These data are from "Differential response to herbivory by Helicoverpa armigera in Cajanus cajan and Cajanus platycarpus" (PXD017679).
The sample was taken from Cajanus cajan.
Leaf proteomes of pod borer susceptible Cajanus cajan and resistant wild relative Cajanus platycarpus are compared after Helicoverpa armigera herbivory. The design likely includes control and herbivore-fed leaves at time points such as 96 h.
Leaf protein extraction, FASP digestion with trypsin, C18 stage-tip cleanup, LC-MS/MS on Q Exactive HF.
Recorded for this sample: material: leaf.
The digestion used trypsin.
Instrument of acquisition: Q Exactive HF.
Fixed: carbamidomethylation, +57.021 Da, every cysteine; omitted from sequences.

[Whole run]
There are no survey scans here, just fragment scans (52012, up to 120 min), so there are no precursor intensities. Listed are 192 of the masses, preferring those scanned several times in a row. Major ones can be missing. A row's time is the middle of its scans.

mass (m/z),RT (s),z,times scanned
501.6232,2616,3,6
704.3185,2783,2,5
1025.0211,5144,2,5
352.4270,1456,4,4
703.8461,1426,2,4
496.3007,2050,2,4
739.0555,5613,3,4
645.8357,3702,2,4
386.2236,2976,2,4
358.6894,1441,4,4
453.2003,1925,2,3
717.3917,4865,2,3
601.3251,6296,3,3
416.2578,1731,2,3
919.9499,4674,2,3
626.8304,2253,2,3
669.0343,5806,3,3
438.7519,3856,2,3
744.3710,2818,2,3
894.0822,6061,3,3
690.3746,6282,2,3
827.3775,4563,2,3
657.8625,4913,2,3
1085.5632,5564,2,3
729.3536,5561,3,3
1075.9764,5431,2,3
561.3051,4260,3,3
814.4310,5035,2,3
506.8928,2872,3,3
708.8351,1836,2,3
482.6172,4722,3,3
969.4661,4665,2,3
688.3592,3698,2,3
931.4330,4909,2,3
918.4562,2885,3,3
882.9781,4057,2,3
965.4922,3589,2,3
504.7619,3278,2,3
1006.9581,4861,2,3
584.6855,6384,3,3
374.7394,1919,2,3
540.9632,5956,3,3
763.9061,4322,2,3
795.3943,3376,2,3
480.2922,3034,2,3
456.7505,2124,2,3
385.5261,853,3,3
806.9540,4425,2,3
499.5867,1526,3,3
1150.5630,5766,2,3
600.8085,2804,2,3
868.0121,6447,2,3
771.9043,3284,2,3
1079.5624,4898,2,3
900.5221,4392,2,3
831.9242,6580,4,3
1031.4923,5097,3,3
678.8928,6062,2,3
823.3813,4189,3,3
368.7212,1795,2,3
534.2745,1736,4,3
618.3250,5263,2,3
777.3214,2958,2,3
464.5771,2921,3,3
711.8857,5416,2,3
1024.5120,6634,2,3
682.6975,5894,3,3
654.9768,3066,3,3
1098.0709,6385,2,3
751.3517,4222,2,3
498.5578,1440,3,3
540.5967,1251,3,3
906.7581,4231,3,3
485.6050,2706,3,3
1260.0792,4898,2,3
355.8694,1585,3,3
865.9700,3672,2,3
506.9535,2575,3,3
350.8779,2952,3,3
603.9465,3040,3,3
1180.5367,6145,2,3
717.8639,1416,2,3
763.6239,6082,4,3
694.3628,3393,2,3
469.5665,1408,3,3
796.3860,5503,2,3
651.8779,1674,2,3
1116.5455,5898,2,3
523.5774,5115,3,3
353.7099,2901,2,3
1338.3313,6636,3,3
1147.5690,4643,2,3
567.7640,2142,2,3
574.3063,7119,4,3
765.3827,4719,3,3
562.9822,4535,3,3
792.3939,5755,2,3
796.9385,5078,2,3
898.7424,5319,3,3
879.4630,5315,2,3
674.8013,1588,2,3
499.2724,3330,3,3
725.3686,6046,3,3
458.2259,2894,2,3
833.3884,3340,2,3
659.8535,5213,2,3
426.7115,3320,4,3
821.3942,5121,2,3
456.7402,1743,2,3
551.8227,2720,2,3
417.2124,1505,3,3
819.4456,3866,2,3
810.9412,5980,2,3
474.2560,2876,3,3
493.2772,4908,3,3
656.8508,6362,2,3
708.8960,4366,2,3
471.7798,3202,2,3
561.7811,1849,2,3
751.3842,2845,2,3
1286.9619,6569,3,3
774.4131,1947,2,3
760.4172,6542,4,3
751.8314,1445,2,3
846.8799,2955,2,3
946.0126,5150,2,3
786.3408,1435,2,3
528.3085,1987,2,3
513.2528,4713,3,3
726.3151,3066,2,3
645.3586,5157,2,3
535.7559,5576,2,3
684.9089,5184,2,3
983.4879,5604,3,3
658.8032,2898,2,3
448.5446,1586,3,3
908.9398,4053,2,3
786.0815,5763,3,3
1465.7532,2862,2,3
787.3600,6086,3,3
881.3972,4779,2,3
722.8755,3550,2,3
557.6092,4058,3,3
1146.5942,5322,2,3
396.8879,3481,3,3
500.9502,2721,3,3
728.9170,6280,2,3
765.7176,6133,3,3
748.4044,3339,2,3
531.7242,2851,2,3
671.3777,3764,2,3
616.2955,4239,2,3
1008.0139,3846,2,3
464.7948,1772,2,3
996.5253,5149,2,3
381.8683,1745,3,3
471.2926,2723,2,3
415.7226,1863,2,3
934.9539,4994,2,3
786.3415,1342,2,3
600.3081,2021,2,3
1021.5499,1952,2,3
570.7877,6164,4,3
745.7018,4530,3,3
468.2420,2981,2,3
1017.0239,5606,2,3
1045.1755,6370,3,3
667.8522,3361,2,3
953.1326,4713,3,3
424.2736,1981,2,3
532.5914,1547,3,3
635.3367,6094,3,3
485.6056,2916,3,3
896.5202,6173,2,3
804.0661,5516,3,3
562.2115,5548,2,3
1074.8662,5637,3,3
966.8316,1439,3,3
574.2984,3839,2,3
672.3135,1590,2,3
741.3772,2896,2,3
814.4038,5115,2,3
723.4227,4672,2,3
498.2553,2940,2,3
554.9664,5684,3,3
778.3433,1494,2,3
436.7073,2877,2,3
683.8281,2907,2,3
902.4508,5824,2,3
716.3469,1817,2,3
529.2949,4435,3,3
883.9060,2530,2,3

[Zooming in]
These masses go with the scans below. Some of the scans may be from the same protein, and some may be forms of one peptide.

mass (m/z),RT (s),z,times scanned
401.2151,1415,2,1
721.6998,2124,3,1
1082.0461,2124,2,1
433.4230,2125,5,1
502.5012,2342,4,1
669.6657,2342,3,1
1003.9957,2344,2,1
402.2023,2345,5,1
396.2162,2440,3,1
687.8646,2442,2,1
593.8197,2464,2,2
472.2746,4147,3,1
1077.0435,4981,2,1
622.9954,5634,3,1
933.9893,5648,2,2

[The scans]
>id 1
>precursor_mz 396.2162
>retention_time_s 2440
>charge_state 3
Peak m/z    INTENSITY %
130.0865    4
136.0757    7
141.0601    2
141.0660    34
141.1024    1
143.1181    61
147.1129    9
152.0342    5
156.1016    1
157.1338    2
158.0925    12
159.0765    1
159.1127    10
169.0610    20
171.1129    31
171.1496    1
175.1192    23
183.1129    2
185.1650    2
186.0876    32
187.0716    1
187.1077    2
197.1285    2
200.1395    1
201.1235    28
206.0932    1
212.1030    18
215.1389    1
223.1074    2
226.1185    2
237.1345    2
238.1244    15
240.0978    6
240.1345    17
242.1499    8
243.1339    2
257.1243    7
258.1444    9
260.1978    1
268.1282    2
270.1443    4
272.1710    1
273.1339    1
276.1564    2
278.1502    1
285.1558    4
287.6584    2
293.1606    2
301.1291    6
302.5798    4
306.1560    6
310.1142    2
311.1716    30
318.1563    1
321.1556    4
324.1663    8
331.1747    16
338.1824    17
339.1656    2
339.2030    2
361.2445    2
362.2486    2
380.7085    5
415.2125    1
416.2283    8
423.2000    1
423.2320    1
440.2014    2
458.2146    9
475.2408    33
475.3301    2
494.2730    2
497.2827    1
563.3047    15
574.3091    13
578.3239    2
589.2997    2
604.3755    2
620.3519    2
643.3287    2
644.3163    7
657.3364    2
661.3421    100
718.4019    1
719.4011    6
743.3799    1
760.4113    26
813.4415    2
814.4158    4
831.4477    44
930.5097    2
Ion assignments: 661.3421 = y5; 143.1181 = int(AV-CO); 831.4477 = y7; 475.2408 = y3; 186.0876 = b2; 171.1129 = int(AV); 760.4113 = y6; 175.1192 = y1; 169.0610 = b2-NH3; 240.1345 = int(AVS-H2O); 338.1824 = y2; 331.1747 = y5++; 238.1244 = y3++; 574.3091 = y4; 158.0925 = a2; 159.1127 = int(VS-CO); 458.2146 = y3-NH3; 258.1444 = int(AVS); 324.1663 = int(SVH); 242.1499 = int(AVA); 416.2283 = y7++; 644.3163 = y5-NH3; 257.1243 = b3; 136.0757 = imm(Y); 240.0978 = b3-NH3; 306.1560 = int(SVH-H2O); 301.1291 = int(HY); 380.7085 = y6++; 321.1556 = y2-NH3; 285.1558 = int(NAV); 814.4158 = y7-NH3; 287.6584 = y4++; 187.1077 = int(VS); 643.3287 = y5-H2O; 339.1656 = b4-NH3; 930.5097 = y8; 237.1345 = int(VH); 813.4415 = y7-H2O; 743.3799 = y6-NH3; 423.2320 = int(VSVH); 273.1339 = int(HY-CO)
Peptide: ANAVAVSVHYR
Match confidence: 0.99
Close rivals: -

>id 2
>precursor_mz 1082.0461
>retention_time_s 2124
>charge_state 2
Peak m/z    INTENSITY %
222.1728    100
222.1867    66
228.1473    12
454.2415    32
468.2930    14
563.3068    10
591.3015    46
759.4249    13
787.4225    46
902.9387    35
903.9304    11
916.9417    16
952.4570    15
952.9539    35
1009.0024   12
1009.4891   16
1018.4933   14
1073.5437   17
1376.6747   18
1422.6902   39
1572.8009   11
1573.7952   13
Ion assignments: 787.4225 = b7; 591.3015 = b5; 1422.6902 = b13; 454.2415 = b4; 1376.6747 = y12; 1073.5437 = precursor-NH3++; 916.9417 = b16++; 952.4570 = b17++; 468.2930 = y4; 759.4249 = a7; 1573.7952 = y14 13C; 228.1473 = b2; 1009.0024 = b18++; 1572.8009 = y14; 563.3068 = a5
Peptide: RAPEHPVPTGHQDSWHALK
Match confidence: 0.99
Close rivals: -

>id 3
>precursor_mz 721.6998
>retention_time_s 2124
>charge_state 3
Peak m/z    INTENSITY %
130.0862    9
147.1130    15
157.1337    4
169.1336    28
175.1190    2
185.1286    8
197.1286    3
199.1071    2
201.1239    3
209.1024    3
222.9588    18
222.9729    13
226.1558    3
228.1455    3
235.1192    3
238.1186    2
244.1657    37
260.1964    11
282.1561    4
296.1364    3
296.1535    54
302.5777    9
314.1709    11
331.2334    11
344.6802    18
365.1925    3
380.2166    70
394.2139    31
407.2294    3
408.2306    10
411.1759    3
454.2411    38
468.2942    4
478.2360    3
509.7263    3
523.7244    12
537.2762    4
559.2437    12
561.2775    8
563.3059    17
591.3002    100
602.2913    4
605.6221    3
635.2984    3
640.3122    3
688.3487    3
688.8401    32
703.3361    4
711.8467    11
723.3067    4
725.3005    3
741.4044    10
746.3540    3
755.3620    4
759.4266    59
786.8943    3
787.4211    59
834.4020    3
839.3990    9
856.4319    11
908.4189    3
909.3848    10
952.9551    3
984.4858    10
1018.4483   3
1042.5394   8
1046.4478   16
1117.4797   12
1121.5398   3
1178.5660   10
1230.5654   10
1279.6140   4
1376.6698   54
Same neutral mass as scan 2, in a different charge state and at about the same time. Recurring here: that scan's b2, b4, b5, b7, y4 and y12.
Ion assignments: 591.3002 = b5; 759.4266 = a7; 787.4211 = b7; 1376.6698 = y12; 296.1535 = b5++; 454.2411 = b4; 688.8401 = y12++; 394.2139 = b7++; 169.1336 = int(PV-CO); 344.6802 = b6++; 563.3059 = a5; 147.1130 = y1; 856.4319 = y7; 260.1964 = y2; 331.2334 = y3; 711.8467 = b13++; 741.4044 = y6; 1178.5660 = y10; 984.4858 = y8; 839.3990 = y7-NH3; 130.0862 = y1-NH3; 185.1286 = int(AL); 1042.5394 = b10; 561.2775 = y9++; 1279.6140 = y11; 755.3620 = b14++; 157.1337 = int(AL-CO); 703.3361 = b13-NH3++; 468.2942 = y4; 640.3122 = y11++; 296.1364 = int(TGH); 908.4189 = b16-NH3++; 688.3487 = b6; 746.3540 = b14-H2O++; 235.1192 = int(HP); 786.8943 = y14++; 228.1455 = b2; 1121.5398 = y9; 209.1024 = int(HA); 411.1759 = int(SWH); 197.1286 = int(PV); 199.1071 = int(PT)
Peptide: RAPEHPVPTGHQDSWHALK
Match confidence: 0.99
Close rivals: -

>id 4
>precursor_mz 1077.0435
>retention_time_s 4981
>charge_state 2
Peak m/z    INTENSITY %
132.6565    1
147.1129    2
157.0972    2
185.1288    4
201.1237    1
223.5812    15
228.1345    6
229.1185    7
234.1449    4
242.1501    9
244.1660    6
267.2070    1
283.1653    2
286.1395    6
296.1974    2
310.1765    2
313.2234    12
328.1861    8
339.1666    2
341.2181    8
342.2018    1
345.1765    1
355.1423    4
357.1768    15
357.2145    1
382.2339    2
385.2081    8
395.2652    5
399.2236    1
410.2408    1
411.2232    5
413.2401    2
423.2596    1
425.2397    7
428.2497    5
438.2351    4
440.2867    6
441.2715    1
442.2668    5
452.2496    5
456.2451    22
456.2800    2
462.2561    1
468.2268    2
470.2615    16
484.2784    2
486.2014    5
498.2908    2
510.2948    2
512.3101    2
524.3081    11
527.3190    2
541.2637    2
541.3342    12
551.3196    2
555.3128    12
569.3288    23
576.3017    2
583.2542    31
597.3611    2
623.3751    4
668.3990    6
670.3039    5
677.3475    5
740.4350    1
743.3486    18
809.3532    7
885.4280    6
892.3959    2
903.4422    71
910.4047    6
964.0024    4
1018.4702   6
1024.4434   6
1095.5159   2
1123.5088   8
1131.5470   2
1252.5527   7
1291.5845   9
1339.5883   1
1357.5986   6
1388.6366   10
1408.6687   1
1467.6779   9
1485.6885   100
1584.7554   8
Ion assignments: 1485.6885 = y13; 903.4422 = y8; 583.2542 = int(PPCLD); 569.3288 = b6; 743.3486 = y13++; 470.2615 = b5; 357.1768 = int(AGVE); 541.3342 = a6; 313.2234 = a4; 1388.6366 = y12; 242.1501 = b3; 1467.6779 = y13-H2O; 1291.5845 = y11; 385.2081 = int(GVEV); 328.1861 = int(VEV); 341.2181 = b4; 1584.7554 = y14; 229.1185 = int(VE); 425.2397 = int(EVVP); 228.1345 = int(AGV); 1018.4702 = y9; 286.1395 = int(GVE); 885.4280 = y8-H2O; 668.3990 = b7; 452.2496 = b5-H2O; 442.2668 = a5; 670.3039 = int(PETNVE); 677.3475 = y6; 486.2014 = int(PCLD); 234.1449 = y2; 185.1288 = b2; 355.1423 = int(PPC); 157.0972 = int(GV); 468.2268 = int(PPCL); 1131.5470 = y10; 296.1974 = int(VVP); 551.3196 = b6-H2O; 541.2637 = int(PETNV); 576.3017 = y5; 310.1765 = int(VEV-H2O); 147.1129 = y1; 201.1237 = int(VE-CO); 462.2561 = y4; 345.1765 = y3-H2O
Peptide: LAGVEVVPPCLDPETNVESK
Match confidence: 0.99
Close rivals: -

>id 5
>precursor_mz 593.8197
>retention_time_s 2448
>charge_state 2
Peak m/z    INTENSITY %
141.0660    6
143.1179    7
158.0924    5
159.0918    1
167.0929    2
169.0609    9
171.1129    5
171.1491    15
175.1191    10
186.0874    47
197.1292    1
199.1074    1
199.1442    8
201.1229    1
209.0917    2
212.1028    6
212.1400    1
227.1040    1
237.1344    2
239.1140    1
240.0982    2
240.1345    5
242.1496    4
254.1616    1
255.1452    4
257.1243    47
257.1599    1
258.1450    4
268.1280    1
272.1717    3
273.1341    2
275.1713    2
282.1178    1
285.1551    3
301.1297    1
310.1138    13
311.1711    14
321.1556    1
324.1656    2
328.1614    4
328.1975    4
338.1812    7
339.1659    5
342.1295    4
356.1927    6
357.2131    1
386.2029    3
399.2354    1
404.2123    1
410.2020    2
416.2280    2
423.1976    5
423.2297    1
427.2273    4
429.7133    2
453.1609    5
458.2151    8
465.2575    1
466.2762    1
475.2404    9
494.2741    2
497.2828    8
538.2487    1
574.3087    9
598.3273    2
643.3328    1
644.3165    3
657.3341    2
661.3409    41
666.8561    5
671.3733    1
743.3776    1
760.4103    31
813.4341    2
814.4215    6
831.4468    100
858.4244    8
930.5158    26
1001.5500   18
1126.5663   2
The same neutral mass as scan 1, at another charge and at about the same time. Shared peaks include scan 1's y2, y3, y4, y5, y6, y7, y7++ and y8.
Ion assignments: 831.4468 = y7; 257.1243 = b3; 186.0874 = b2; 661.3409 = y5; 760.4103 = y6; 930.5158 = y8; 1001.5500 = y9; 175.1191 = y1; 169.0609 = b2-NH3; 475.2404 = y3; 574.3087 = y4; 458.2151 = y3-NH3; 338.1812 = y2; 143.1179 = int(AV-CO); 356.1927 = b4; 814.4215 = y7-NH3; 171.1129 = int(AV); 158.0924 = a2; 240.1345 = int(AVS-H2O); 339.1659 = b4-NH3; 328.1975 = a4; 258.1450 = int(AVS); 242.1496 = int(AVA); 427.2273 = b5; 644.3165 = y5-NH3; 285.1551 = int(NAV); 410.2020 = b5-NH3; 813.4341 = y7-H2O; 324.1656 = int(SVH); 416.2280 = y7++; 240.0982 = b3-NH3; 237.1344 = int(VH); 273.1341 = int(HY-CO); 321.1556 = y2-NH3; 743.3776 = y6-NH3; 399.2354 = a5; 301.1297 = int(HY); 643.3328 = y5-H2O; 357.2131 = int(VAVS); 239.1140 = b3-H2O
Peptide: ANAVAVSVHYR
Match confidence: 0.99
Close rivals: -

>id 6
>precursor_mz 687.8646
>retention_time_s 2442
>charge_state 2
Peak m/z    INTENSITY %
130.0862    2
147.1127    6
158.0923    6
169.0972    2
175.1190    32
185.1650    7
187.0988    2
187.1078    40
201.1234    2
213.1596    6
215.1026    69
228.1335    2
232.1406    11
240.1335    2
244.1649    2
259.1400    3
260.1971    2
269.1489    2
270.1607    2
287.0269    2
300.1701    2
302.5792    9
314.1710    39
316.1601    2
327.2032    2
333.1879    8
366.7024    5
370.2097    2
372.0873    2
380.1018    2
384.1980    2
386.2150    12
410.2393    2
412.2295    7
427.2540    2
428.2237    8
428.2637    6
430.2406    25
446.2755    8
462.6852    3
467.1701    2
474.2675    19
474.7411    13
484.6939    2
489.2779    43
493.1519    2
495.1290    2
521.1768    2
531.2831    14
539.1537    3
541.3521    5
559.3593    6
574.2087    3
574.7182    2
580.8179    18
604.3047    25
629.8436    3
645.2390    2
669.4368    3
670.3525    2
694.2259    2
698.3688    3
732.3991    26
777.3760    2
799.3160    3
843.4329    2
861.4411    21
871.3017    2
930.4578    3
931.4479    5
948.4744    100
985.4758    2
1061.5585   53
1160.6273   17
Ion assignments: 948.4744 = y9; 215.1026 = b2; 1061.5585 = y10; 489.2779 = y5; 187.1078 = a2; 314.1710 = b3; 175.1190 = y1; 732.3991 = y7; 604.3047 = y6; 861.4411 = y8; 580.8179 = y11++; 1160.6273 = y11; 531.2831 = y10++; 474.7411 = y9++; 386.2150 = b7++; 333.1879 = y3; 185.1650 = int(VI-CO); 158.0923 = y1-NH3; 213.1596 = int(VI); 366.7024 = y7++; 931.4479 = y9-NH3; 930.4578 = y9-H2O; 427.2540 = b4; 316.1601 = y3-NH3; 843.4329 = y8-H2O; 201.1234 = int(IS)
Peptide: DVVISEKDGVSAR
Match confidence: 0.99
Close rivals: -

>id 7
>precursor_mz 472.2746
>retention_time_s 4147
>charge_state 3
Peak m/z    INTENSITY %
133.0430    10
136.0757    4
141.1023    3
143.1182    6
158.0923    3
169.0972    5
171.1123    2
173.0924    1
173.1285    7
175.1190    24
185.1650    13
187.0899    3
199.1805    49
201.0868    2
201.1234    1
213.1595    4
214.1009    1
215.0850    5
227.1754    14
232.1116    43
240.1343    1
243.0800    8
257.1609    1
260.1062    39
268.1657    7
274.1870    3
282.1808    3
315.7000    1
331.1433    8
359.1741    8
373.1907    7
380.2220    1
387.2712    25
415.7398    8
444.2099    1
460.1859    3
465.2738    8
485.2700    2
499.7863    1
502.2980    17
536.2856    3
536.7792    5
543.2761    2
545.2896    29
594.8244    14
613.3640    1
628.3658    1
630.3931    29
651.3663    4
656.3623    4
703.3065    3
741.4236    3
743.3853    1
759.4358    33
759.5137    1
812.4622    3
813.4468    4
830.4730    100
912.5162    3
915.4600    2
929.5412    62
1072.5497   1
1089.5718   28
Ion assignments: 830.4730 = y7; 929.5412 = y8; 199.1805 = a2; 232.1116 = int(VC-CO); 260.1062 = int(VC); 759.4358 = y6; 545.2896 = y9++; 630.3931 = y5; 1089.5718 = y9; 387.2712 = y3; 175.1190 = y1; 502.2980 = y4; 594.8244 = y10++; 227.1754 = b2; 185.1650 = int(LV-CO); 133.0430 = imm(C(cam)); 415.7398 = y7++; 331.1433 = int(CVA); 465.2738 = y8++; 359.1741 = int(VCV); 373.1907 = int(LVC); 143.1182 = int(VA-CO); 536.7792 = y9-NH3++; 213.1595 = int(LV); 813.4468 = y7-NH3; 651.3663 = y11++; 274.1870 = y2; 812.4622 = y7-H2O; 536.2856 = y9-H2O++; 912.5162 = y8-NH3; 158.0923 = y1-NH3; 741.4236 = y6-H2O; 460.1859 = int(CVAE); 201.0868 = int(AE); 171.1123 = int(VA); 485.2700 = y4-NH3; 257.1609 = y2-NH3; 1072.5497 = y9-NH3; 173.0924 = int(AE-CO); 315.7000 = y5++; 444.2099 = int(AEKD); 380.2220 = y6++; 613.3640 = y5-NH3
Peptide: LLVCVAEKDLVR
Match confidence: 0.99
Close rivals: -

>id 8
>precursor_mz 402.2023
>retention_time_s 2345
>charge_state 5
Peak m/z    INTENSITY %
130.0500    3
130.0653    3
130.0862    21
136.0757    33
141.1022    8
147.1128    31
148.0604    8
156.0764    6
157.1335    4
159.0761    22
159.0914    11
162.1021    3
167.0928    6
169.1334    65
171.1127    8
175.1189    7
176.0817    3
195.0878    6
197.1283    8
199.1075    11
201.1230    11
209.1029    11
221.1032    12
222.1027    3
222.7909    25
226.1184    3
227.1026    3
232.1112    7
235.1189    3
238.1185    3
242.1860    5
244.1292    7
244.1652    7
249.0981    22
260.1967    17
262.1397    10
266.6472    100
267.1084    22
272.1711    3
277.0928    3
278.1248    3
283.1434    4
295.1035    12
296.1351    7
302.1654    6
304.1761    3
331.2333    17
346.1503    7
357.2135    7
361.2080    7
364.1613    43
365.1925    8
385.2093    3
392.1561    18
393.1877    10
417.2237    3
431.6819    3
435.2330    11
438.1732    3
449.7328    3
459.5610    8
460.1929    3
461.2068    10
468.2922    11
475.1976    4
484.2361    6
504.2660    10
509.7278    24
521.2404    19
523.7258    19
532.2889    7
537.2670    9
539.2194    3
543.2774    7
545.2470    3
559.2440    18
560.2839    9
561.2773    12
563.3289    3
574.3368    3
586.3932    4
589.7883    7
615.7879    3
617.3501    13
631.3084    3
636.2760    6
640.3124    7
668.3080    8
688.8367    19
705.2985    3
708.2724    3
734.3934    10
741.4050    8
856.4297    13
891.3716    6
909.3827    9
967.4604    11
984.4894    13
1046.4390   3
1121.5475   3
Relative to scan 3, the neutral mass is about 156.10 Da lighter. Shared peaks include that scan's y4, y6, y7, y8, y9, y9++, y11++ and y12++.
Ion assignments: 364.1613 = int(PEH); 147.1128 = y1; 130.0862 = y1-NH3; 688.8367 = y12++; 260.1967 = y2; 331.2333 = y3; 984.4894 = y8; 856.4297 = y7; 561.2773 = y9++; 468.2922 = y4; 159.0914 = imm(W); 967.4604 = y8-NH3; 393.1877 = int(PTGH); 560.2839 = int(PEHPV); 741.4050 = y6; 668.3080 = b13-H2O++; 459.5610 = y12+++; 141.1022 = a2; 640.3124 = y11++; 346.1503 = int(PEH-H2O); 589.7883 = y10++; 296.1351 = int(TGH); 484.2361 = y8-NH3++; 636.2760 = int(PTGHQD); 242.1860 = y2-H2O; 278.1248 = int(TGH-H2O); 438.1732 = int(GHQD); 1121.5475 = y9
Peptide: APEHPVPTGHQDSWHALK
Match confidence: 0.99
Close rivals: -

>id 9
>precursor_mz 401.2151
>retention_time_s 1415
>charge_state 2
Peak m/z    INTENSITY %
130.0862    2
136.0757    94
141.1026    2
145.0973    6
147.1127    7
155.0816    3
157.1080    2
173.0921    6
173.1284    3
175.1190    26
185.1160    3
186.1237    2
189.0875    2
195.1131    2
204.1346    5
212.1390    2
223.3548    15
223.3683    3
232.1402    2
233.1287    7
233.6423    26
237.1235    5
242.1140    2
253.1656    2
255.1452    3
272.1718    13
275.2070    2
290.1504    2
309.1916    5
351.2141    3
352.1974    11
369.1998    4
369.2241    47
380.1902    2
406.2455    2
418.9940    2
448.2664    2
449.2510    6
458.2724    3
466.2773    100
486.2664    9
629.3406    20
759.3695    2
Ion assignments: 466.2773 = y4; 136.0757 = imm(Y); 369.2241 = y3; 233.6423 = y4++; 175.1190 = y1; 629.3406 = y5; 272.1718 = y2; 352.1974 = y3-NH3; 145.0973 = a2; 449.2510 = y4-NH3; 173.0921 = b2; 255.1452 = y2-NH3; 351.2141 = y3-H2O; 155.0816 = b2-H2O; 195.1131 = int(PP); 448.2664 = y4-H2O; 157.1080 = y1-H2O
Peptide: ATYPPPR
Match confidence: 0.99
Close rivals: -

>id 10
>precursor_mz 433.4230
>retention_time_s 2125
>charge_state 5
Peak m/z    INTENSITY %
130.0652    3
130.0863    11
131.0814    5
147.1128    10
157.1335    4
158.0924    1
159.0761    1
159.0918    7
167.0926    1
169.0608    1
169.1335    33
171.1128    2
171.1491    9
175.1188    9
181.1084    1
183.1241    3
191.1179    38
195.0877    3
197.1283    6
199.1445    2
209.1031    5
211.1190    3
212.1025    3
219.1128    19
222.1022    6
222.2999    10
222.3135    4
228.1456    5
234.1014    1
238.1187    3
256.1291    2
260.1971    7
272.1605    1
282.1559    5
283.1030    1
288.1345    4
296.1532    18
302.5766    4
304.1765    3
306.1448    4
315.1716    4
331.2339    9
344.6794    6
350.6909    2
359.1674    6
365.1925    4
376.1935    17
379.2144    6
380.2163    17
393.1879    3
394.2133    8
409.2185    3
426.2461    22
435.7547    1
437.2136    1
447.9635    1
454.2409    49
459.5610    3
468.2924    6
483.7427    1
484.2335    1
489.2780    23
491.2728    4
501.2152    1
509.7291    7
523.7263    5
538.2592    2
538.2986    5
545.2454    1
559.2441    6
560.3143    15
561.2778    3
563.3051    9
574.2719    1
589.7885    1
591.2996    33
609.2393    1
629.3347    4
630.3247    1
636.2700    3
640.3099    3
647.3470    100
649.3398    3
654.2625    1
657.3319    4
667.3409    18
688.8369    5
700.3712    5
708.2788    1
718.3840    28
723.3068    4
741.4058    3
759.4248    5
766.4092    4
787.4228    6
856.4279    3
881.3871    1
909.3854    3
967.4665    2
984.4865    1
Same neutral mass as scan 2, in a different charge state and at about the same time. Recurring here: that scan's b2, b4, b5, b7 and y4.
Ion assignments: 454.2409 = b4; 591.2996 = b5; 426.2461 = a4; 219.1128 = b4-NH3++; 296.1532 = b5++; 130.0863 = y1-NH3; 147.1128 = y1; 331.2339 = y3; 563.3051 = a5; 394.2133 = b7++; 260.1971 = y2; 159.0918 = imm(W); 787.4228 = b7; 344.6794 = b6++; 468.2924 = y4; 228.1456 = b2; 759.4248 = a7; 688.8369 = y12++; 657.3319 = int(PEHPVP); 238.1187 = int(PTG-H2O); 636.2700 = int(PTGHQD); 393.1879 = int(PTGH); 459.5610 = y12+++; 640.3099 = y11++; 211.1190 = b2-NH3; 856.4279 = y7; 741.4058 = y6; 561.2778 = y9++; 256.1291 = int(PTG); 967.4665 = y8-NH3; 984.4865 = y8; 589.7885 = y10++; 574.2719 = b5-NH3; 483.7427 = y8-H2O++; 484.2335 = y8-NH3++; 437.2136 = b4-NH3
Peptide: RAPEHPVPTGHQDSWHALK
Match confidence: 0.99
Close rivals: -

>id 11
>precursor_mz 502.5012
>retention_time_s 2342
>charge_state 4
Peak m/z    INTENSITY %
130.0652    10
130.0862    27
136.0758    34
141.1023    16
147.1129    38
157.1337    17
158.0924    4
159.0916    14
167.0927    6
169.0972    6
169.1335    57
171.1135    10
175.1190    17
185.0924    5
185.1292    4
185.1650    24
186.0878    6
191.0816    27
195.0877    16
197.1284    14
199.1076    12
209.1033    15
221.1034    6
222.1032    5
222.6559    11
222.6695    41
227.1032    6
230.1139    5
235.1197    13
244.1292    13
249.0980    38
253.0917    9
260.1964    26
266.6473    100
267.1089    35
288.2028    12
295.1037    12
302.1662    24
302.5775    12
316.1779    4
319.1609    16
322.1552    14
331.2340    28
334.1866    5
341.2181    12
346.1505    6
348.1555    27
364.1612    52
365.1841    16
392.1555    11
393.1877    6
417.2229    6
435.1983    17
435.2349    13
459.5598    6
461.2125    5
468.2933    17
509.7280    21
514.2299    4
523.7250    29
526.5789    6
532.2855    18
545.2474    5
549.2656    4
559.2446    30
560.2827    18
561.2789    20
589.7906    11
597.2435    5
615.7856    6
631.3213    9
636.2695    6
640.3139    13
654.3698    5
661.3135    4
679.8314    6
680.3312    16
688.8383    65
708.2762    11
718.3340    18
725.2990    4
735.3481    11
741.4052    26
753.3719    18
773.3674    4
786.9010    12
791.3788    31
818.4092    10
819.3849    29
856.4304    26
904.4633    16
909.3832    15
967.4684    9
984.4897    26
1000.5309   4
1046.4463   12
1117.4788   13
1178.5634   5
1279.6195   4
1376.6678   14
The same neutral mass as scan 8, in a different charge state and at about the same time. Recurring here: scan 8's y6, y7, y8, y9++, y10++, y11++, y12++ and y12+++.
Ion assignments: 688.8383 = y12++; 364.1612 = int(PEH); 147.1129 = y1; 331.2340 = y3; 130.0862 = y1-NH3; 856.4304 = y7; 741.4052 = y6; 260.1964 = y2; 984.4897 = y8; 561.2789 = y9++; 560.2827 = int(PEHPV); 468.2933 = y4; 435.1983 = b4; 680.3312 = y12-NH3++; 141.1023 = a2; 1376.6678 = y12; 159.0916 = imm(W); 640.3139 = y11++; 786.9010 = y14++; 589.7906 = y10++; 967.4684 = y8-NH3; 631.3213 = b6; 459.5598 = y12+++; 679.8314 = y12-H2O++; 393.1877 = int(PTGH); 636.2695 = int(PTGHQD); 346.1505 = int(PEH-H2O); 169.0972 = b2; 654.3698 = y5; 1178.5634 = y10; 461.2125 = int(PEHP); 334.1866 = int(HPV); 1279.6195 = y11
Peptide: APEHPVPTGHQDSWHALK
Match confidence: 0.99
Close rivals: -

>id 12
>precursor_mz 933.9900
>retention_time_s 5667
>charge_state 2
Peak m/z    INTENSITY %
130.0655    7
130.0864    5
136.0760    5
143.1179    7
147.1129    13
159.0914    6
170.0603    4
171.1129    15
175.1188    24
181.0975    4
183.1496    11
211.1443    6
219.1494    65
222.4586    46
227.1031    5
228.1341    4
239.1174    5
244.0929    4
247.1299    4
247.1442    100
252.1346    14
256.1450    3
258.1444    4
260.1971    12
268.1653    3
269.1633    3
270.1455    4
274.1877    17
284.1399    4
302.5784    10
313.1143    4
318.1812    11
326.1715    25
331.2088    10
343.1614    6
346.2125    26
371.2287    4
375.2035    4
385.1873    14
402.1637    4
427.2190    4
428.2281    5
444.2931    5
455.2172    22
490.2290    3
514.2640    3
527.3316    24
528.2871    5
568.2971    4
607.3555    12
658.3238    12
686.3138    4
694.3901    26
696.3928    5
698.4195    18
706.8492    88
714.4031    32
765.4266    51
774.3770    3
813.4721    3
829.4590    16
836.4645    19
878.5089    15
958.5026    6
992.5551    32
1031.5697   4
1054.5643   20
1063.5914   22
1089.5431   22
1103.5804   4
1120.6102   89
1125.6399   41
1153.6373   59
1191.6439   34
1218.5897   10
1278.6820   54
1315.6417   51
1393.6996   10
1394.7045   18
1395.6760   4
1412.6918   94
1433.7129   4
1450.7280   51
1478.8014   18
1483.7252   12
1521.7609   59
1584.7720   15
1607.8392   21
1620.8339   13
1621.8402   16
Ion assignments: 247.1442 = b2; 1120.6102 = y11; 219.1494 = a2; 1521.7609 = y16; 1278.6820 = y13; 765.4266 = y7; 1450.7280 = y15; 1191.6439 = y12; 992.5551 = y9; 694.3901 = y6; 346.2125 = b3; 175.1188 = y1; 1063.5914 = y10; 274.1877 = y2; 1621.8402 = y17 13C; 878.5089 = y8; 171.1129 = int(VA); 1620.8339 = y17; 658.3238 = b7-H2O; 607.3555 = y5; 318.1812 = int(FVA); 1393.6996 = y14; 331.2088 = y3; 143.1179 = int(VA-CO); 343.1614 = int(VAGD); 444.2931 = y4; 136.0760 = imm(Y); 244.0929 = int(AGD); 375.2035 = int(FVAG); 1433.7129 = y15-NH3; 228.1341 = int(NI); 1103.5804 = y11-NH3
Peptide: VFVAGDSAGANIASYLGVR
Match confidence: 0.99
Close rivals: -
Further peaks fit a co-eluting peptide: WPTAPPEMEMPVVEVR, charge 2, m/z 934.46; its peaks: 284.1399 = b2; 385.1873 = b3; 698.4195 = y6; 829.4590 = y7; 958.5026 = y8; 1089.5431 = y9; 1218.5897 = y10; 1315.6417 = y11; 1412.6918 = y12; 1483.7252 = y13; 1584.7720 = y14

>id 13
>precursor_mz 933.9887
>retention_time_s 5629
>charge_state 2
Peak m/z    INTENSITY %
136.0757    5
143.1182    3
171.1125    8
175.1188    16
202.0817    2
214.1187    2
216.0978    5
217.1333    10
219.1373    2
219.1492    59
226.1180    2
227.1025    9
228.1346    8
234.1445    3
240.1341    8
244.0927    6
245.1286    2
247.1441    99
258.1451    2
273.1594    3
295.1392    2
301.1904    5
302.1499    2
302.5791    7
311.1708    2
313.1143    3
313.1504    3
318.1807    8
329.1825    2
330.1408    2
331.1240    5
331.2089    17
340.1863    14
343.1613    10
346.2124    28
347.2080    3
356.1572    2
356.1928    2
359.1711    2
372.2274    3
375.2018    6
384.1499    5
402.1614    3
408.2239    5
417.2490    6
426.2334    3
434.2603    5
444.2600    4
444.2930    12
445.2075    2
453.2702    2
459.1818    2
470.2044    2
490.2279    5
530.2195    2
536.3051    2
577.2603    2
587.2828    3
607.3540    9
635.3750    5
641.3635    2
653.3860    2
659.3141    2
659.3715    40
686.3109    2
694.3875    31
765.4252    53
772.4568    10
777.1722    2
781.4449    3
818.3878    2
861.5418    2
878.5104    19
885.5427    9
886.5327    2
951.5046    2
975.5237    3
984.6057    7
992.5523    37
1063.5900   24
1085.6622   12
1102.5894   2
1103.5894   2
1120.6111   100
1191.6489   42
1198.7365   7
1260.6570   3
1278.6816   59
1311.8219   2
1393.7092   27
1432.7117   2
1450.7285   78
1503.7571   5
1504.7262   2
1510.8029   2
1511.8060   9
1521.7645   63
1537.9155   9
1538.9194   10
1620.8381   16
Same precursor as scan 12. Shared peaks include scan 12's y10, y11, y12, y13, y14, y15, y16 and y17.
Ion assignments: 1120.6111 = y11; 247.1441 = b2; 1450.7285 = y15; 1521.7645 = y16; 219.1492 = a2; 1278.6816 = y13; 765.4252 = y7; 1191.6489 = y12; 992.5523 = y9; 694.3875 = y6; 346.2124 = b3; 1393.7092 = y14; 1063.5900 = y10; 878.5104 = y8; 331.2089 = y3; 175.1188 = y1; 1620.8381 = y17; 444.2930 = y4; 343.1613 = int(VAGD); 607.3540 = y5; 228.1346 = int(NI); 171.1125 = int(VA); 318.1807 = int(FVA); 244.0927 = int(AGD); 375.2018 = int(FVAG); 417.2490 = b4; 331.1240 = int(AGDS); 1503.7571 = y16-H2O; 136.0757 = imm(Y); 216.0978 = int(SAG); 143.1182 = int(VA-CO); 975.5237 = y9-NH3; 1432.7117 = y15-H2O; 1103.5894 = y11-NH3; 1504.7262 = y16-NH3; 356.1928 = int(GANI)
Peptide: VFVAGDSAGANIASYLGVR
Match confidence: 0.99
Close rivals: -
Further peaks fit a co-eluting peptide: AEKPELLTVILPQSLSK, charge 2, m/z 933.55; its peaks: 234.1445 = y2; 329.1825 = b3; 426.2334 = b4; 434.2603 = y4; 659.3715 = y6; 772.4568 = y7; 781.4449 = b7; 885.5427 = y8; 984.6057 = y9; 1085.6622 = y10; 1198.7365 = y11; 1311.8219 = y12; 1537.9155 = y14

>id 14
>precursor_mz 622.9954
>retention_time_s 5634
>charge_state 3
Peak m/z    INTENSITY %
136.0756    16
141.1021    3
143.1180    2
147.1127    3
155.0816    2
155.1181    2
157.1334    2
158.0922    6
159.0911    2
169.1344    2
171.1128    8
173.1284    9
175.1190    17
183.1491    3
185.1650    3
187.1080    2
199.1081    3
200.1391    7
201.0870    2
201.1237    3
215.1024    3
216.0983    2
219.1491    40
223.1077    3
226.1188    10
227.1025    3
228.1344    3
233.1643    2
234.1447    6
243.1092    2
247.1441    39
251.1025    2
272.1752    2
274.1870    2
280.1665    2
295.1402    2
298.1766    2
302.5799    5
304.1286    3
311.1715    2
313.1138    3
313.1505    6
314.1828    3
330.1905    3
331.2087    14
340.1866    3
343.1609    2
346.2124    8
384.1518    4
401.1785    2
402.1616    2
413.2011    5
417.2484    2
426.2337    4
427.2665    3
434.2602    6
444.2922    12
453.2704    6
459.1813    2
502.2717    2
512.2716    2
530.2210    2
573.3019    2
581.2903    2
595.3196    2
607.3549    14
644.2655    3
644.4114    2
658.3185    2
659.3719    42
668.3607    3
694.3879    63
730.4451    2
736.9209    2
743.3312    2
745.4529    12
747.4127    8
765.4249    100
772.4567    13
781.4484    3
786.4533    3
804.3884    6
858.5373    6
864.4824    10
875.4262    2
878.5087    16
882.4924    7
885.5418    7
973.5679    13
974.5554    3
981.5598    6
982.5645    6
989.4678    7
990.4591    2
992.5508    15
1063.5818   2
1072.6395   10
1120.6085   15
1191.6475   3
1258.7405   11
The same neutral mass as scan 12, in a different charge state. Recurring here: scan 12's y5, y6, y7, y8, y9, y10, y11 and y12.
Ion assignments: 765.4249 = y7; 694.3879 = y6; 219.1491 = a2; 247.1441 = b2; 175.1190 = y1; 136.0756 = imm(Y); 878.5087 = y8; 1120.6085 = y11; 992.5508 = y9; 331.2087 = y3; 607.3549 = y5; 444.2922 = y4; 346.2124 = b3; 171.1128 = int(VA); 747.4127 = y7-H2O; 200.1391 = int(NI-CO); 989.4678 = b11; 158.0922 = y1-NH3; 804.3884 = b9; 223.1077 = int(SY-CO); 228.1344 = int(NI); 314.1828 = y3-NH3; 1191.6475 = y12; 427.2665 = y4-NH3; 251.1025 = int(SY); 143.1180 = int(VA-CO); 1063.5818 = y10; 243.1092 = int(GAN); 274.1870 = y2; 216.0983 = int(SAG); 875.4262 = b10; 658.3185 = b7-H2O; 417.2484 = b4; 343.1609 = int(VAGD)
Peptide: VFVAGDSAGANIASYLGVR
Match confidence: 0.99
Close rivals: -
Further peaks fit a co-eluting peptide: AEKPELLTVILPQSLSK, charge 3, m/z 622.70; its peaks: 147.1127 = y1; 201.0870 = b2; 234.1447 = y2; 426.2337 = b4; 434.2602 = y4; 659.3719 = y6; 668.3607 = b6; 772.4567 = y7; 781.4484 = b7; 882.4924 = b8; 885.5418 = y8; 981.5598 = b9

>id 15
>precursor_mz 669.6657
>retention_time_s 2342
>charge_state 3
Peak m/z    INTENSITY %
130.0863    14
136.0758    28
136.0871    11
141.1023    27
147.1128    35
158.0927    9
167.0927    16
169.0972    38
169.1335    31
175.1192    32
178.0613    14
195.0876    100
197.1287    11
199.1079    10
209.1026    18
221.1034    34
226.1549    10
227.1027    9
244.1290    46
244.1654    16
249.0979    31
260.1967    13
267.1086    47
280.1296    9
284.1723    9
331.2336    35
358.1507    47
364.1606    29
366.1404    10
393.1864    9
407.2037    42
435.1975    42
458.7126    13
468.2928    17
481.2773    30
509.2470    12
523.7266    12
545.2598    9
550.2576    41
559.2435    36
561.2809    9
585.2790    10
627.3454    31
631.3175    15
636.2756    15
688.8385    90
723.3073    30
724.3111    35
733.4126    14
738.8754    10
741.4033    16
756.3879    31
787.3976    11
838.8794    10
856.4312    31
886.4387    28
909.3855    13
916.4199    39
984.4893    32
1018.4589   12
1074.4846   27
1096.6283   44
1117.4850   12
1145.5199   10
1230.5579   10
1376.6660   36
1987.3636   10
The same neutral mass as scan 8, in a different charge state and at about the same time. Shared peaks include scan 8's y2, y3, y4, y6, y7, y8, y9++ and y12++.
Ion assignments: 688.8385 = y12++; 407.2037 = a4; 435.1975 = b4; 169.0972 = b2; 1376.6660 = y12; 331.2336 = y3; 147.1128 = y1; 984.4893 = y8; 856.4312 = y7; 364.1606 = int(PEH); 886.4387 = b9; 141.1023 = a2; 468.2928 = y4; 741.4033 = y6; 631.3175 = b6; 636.2756 = int(PTGHQD); 130.0863 = y1-NH3; 260.1967 = y2; 838.8794 = b15++; 561.2809 = y9++; 393.1864 = int(PTGH); 280.1296 = b3-H2O
Peptide: APEHPVPTGHQDSWHALK
Match confidence: 0.99
Close rivals: -

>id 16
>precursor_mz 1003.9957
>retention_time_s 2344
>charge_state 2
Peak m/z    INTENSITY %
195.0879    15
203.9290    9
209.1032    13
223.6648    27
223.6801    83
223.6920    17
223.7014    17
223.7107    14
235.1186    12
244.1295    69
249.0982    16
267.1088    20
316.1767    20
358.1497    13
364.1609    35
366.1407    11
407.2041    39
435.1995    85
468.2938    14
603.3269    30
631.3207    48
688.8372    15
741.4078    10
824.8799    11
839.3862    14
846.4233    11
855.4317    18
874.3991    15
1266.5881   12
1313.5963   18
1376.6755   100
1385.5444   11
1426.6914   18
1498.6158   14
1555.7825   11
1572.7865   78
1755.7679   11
The same neutral mass as scan 11, at another charge and at about the same time. Recurring here: that scan's b4, b6, y4, y6, y12 and y12++.
Ion assignments: 1376.6755 = y12; 435.1995 = b4; 1572.7865 = y14; 631.3207 = b6; 407.2041 = a4; 364.1609 = int(PEH); 603.3269 = a6; 267.1088 = int(EH); 855.4317 = y15++; 249.0982 = int(EH-H2O); 195.0879 = int(GH); 874.3991 = b16++; 688.8372 = y12++; 468.2938 = y4; 209.1032 = int(HA); 235.1186 = int(HP); 1266.5881 = b12; 1555.7825 = y14-NH3; 846.4233 = y15-H2O++; 741.4078 = y6
Peptide: APEHPVPTGHQDSWHALK
Match confidence: 0.90
Close rivals: -

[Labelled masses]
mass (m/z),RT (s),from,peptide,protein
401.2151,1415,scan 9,ATYPPPR,Gibberellin receptor GID1L2 (A0A151UAN3)
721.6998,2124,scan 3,RAPEHPVPTGHQDSWHALK,Gibberellin receptor GID1L2 (A0A151UAN3)
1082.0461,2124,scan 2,RAPEHPVPTGHQDSWHALK,Gibberellin receptor GID1L2 (A0A151UAN3)
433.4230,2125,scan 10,RAPEHPVPTGHQDSWHALK,Gibberellin receptor GID1L2 (A0A151UAN3)
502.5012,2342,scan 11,APEHPVPTGHQDSWHALK,Gibberellin receptor GID1L2 (A0A151UAN3)
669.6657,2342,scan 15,APEHPVPTGHQDSWHALK,Gibberellin receptor GID1L2 (A0A151UAN3)
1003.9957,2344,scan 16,APEHPVPTGHQDSWHALK,Gibberellin receptor GID1L2 (A0A151UAN3)
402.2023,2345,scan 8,APEHPVPTGHQDSWHALK,Gibberellin receptor GID1L2 (A0A151UAN3)
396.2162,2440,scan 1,ANAVAVSVHYR,Gibberellin receptor GID1L2 (A0A151UAN3)
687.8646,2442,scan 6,DVVISEKDGVSAR,Gibberellin receptor GID1L2 (A0A151UAN3)
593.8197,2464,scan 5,ANAVAVSVHYR,Gibberellin receptor GID1L2 (A0A151UAN3)
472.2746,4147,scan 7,LLVCVAEKDLVR,Gibberellin receptor GID1L2 (A0A151UAN3)
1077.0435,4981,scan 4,LAGVEVVPPCLDPETNVESK,Gibberellin receptor GID1L2 (A0A151UAN3)
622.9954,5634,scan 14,VFVAGDSAGANIASYLGVR,Gibberellin receptor GID1L2 (A0A151UAN3)
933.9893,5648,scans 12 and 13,VFVAGDSAGANIASYLGVR,Gibberellin receptor GID1L2 (A0A151UAN3)

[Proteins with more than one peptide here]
- Scans 1, 2, 3, 4, 5, 6, 7, 8, 9, 10, 11, 12, 13, 14, 15 and 16: 8 peptides of Gibberellin receptor GID1L2 (KK1_020579, A0A151UAN3). These scans cover residues 87-119, 125-131, 165-194, 218-236 and 311-322 of its 377 residues.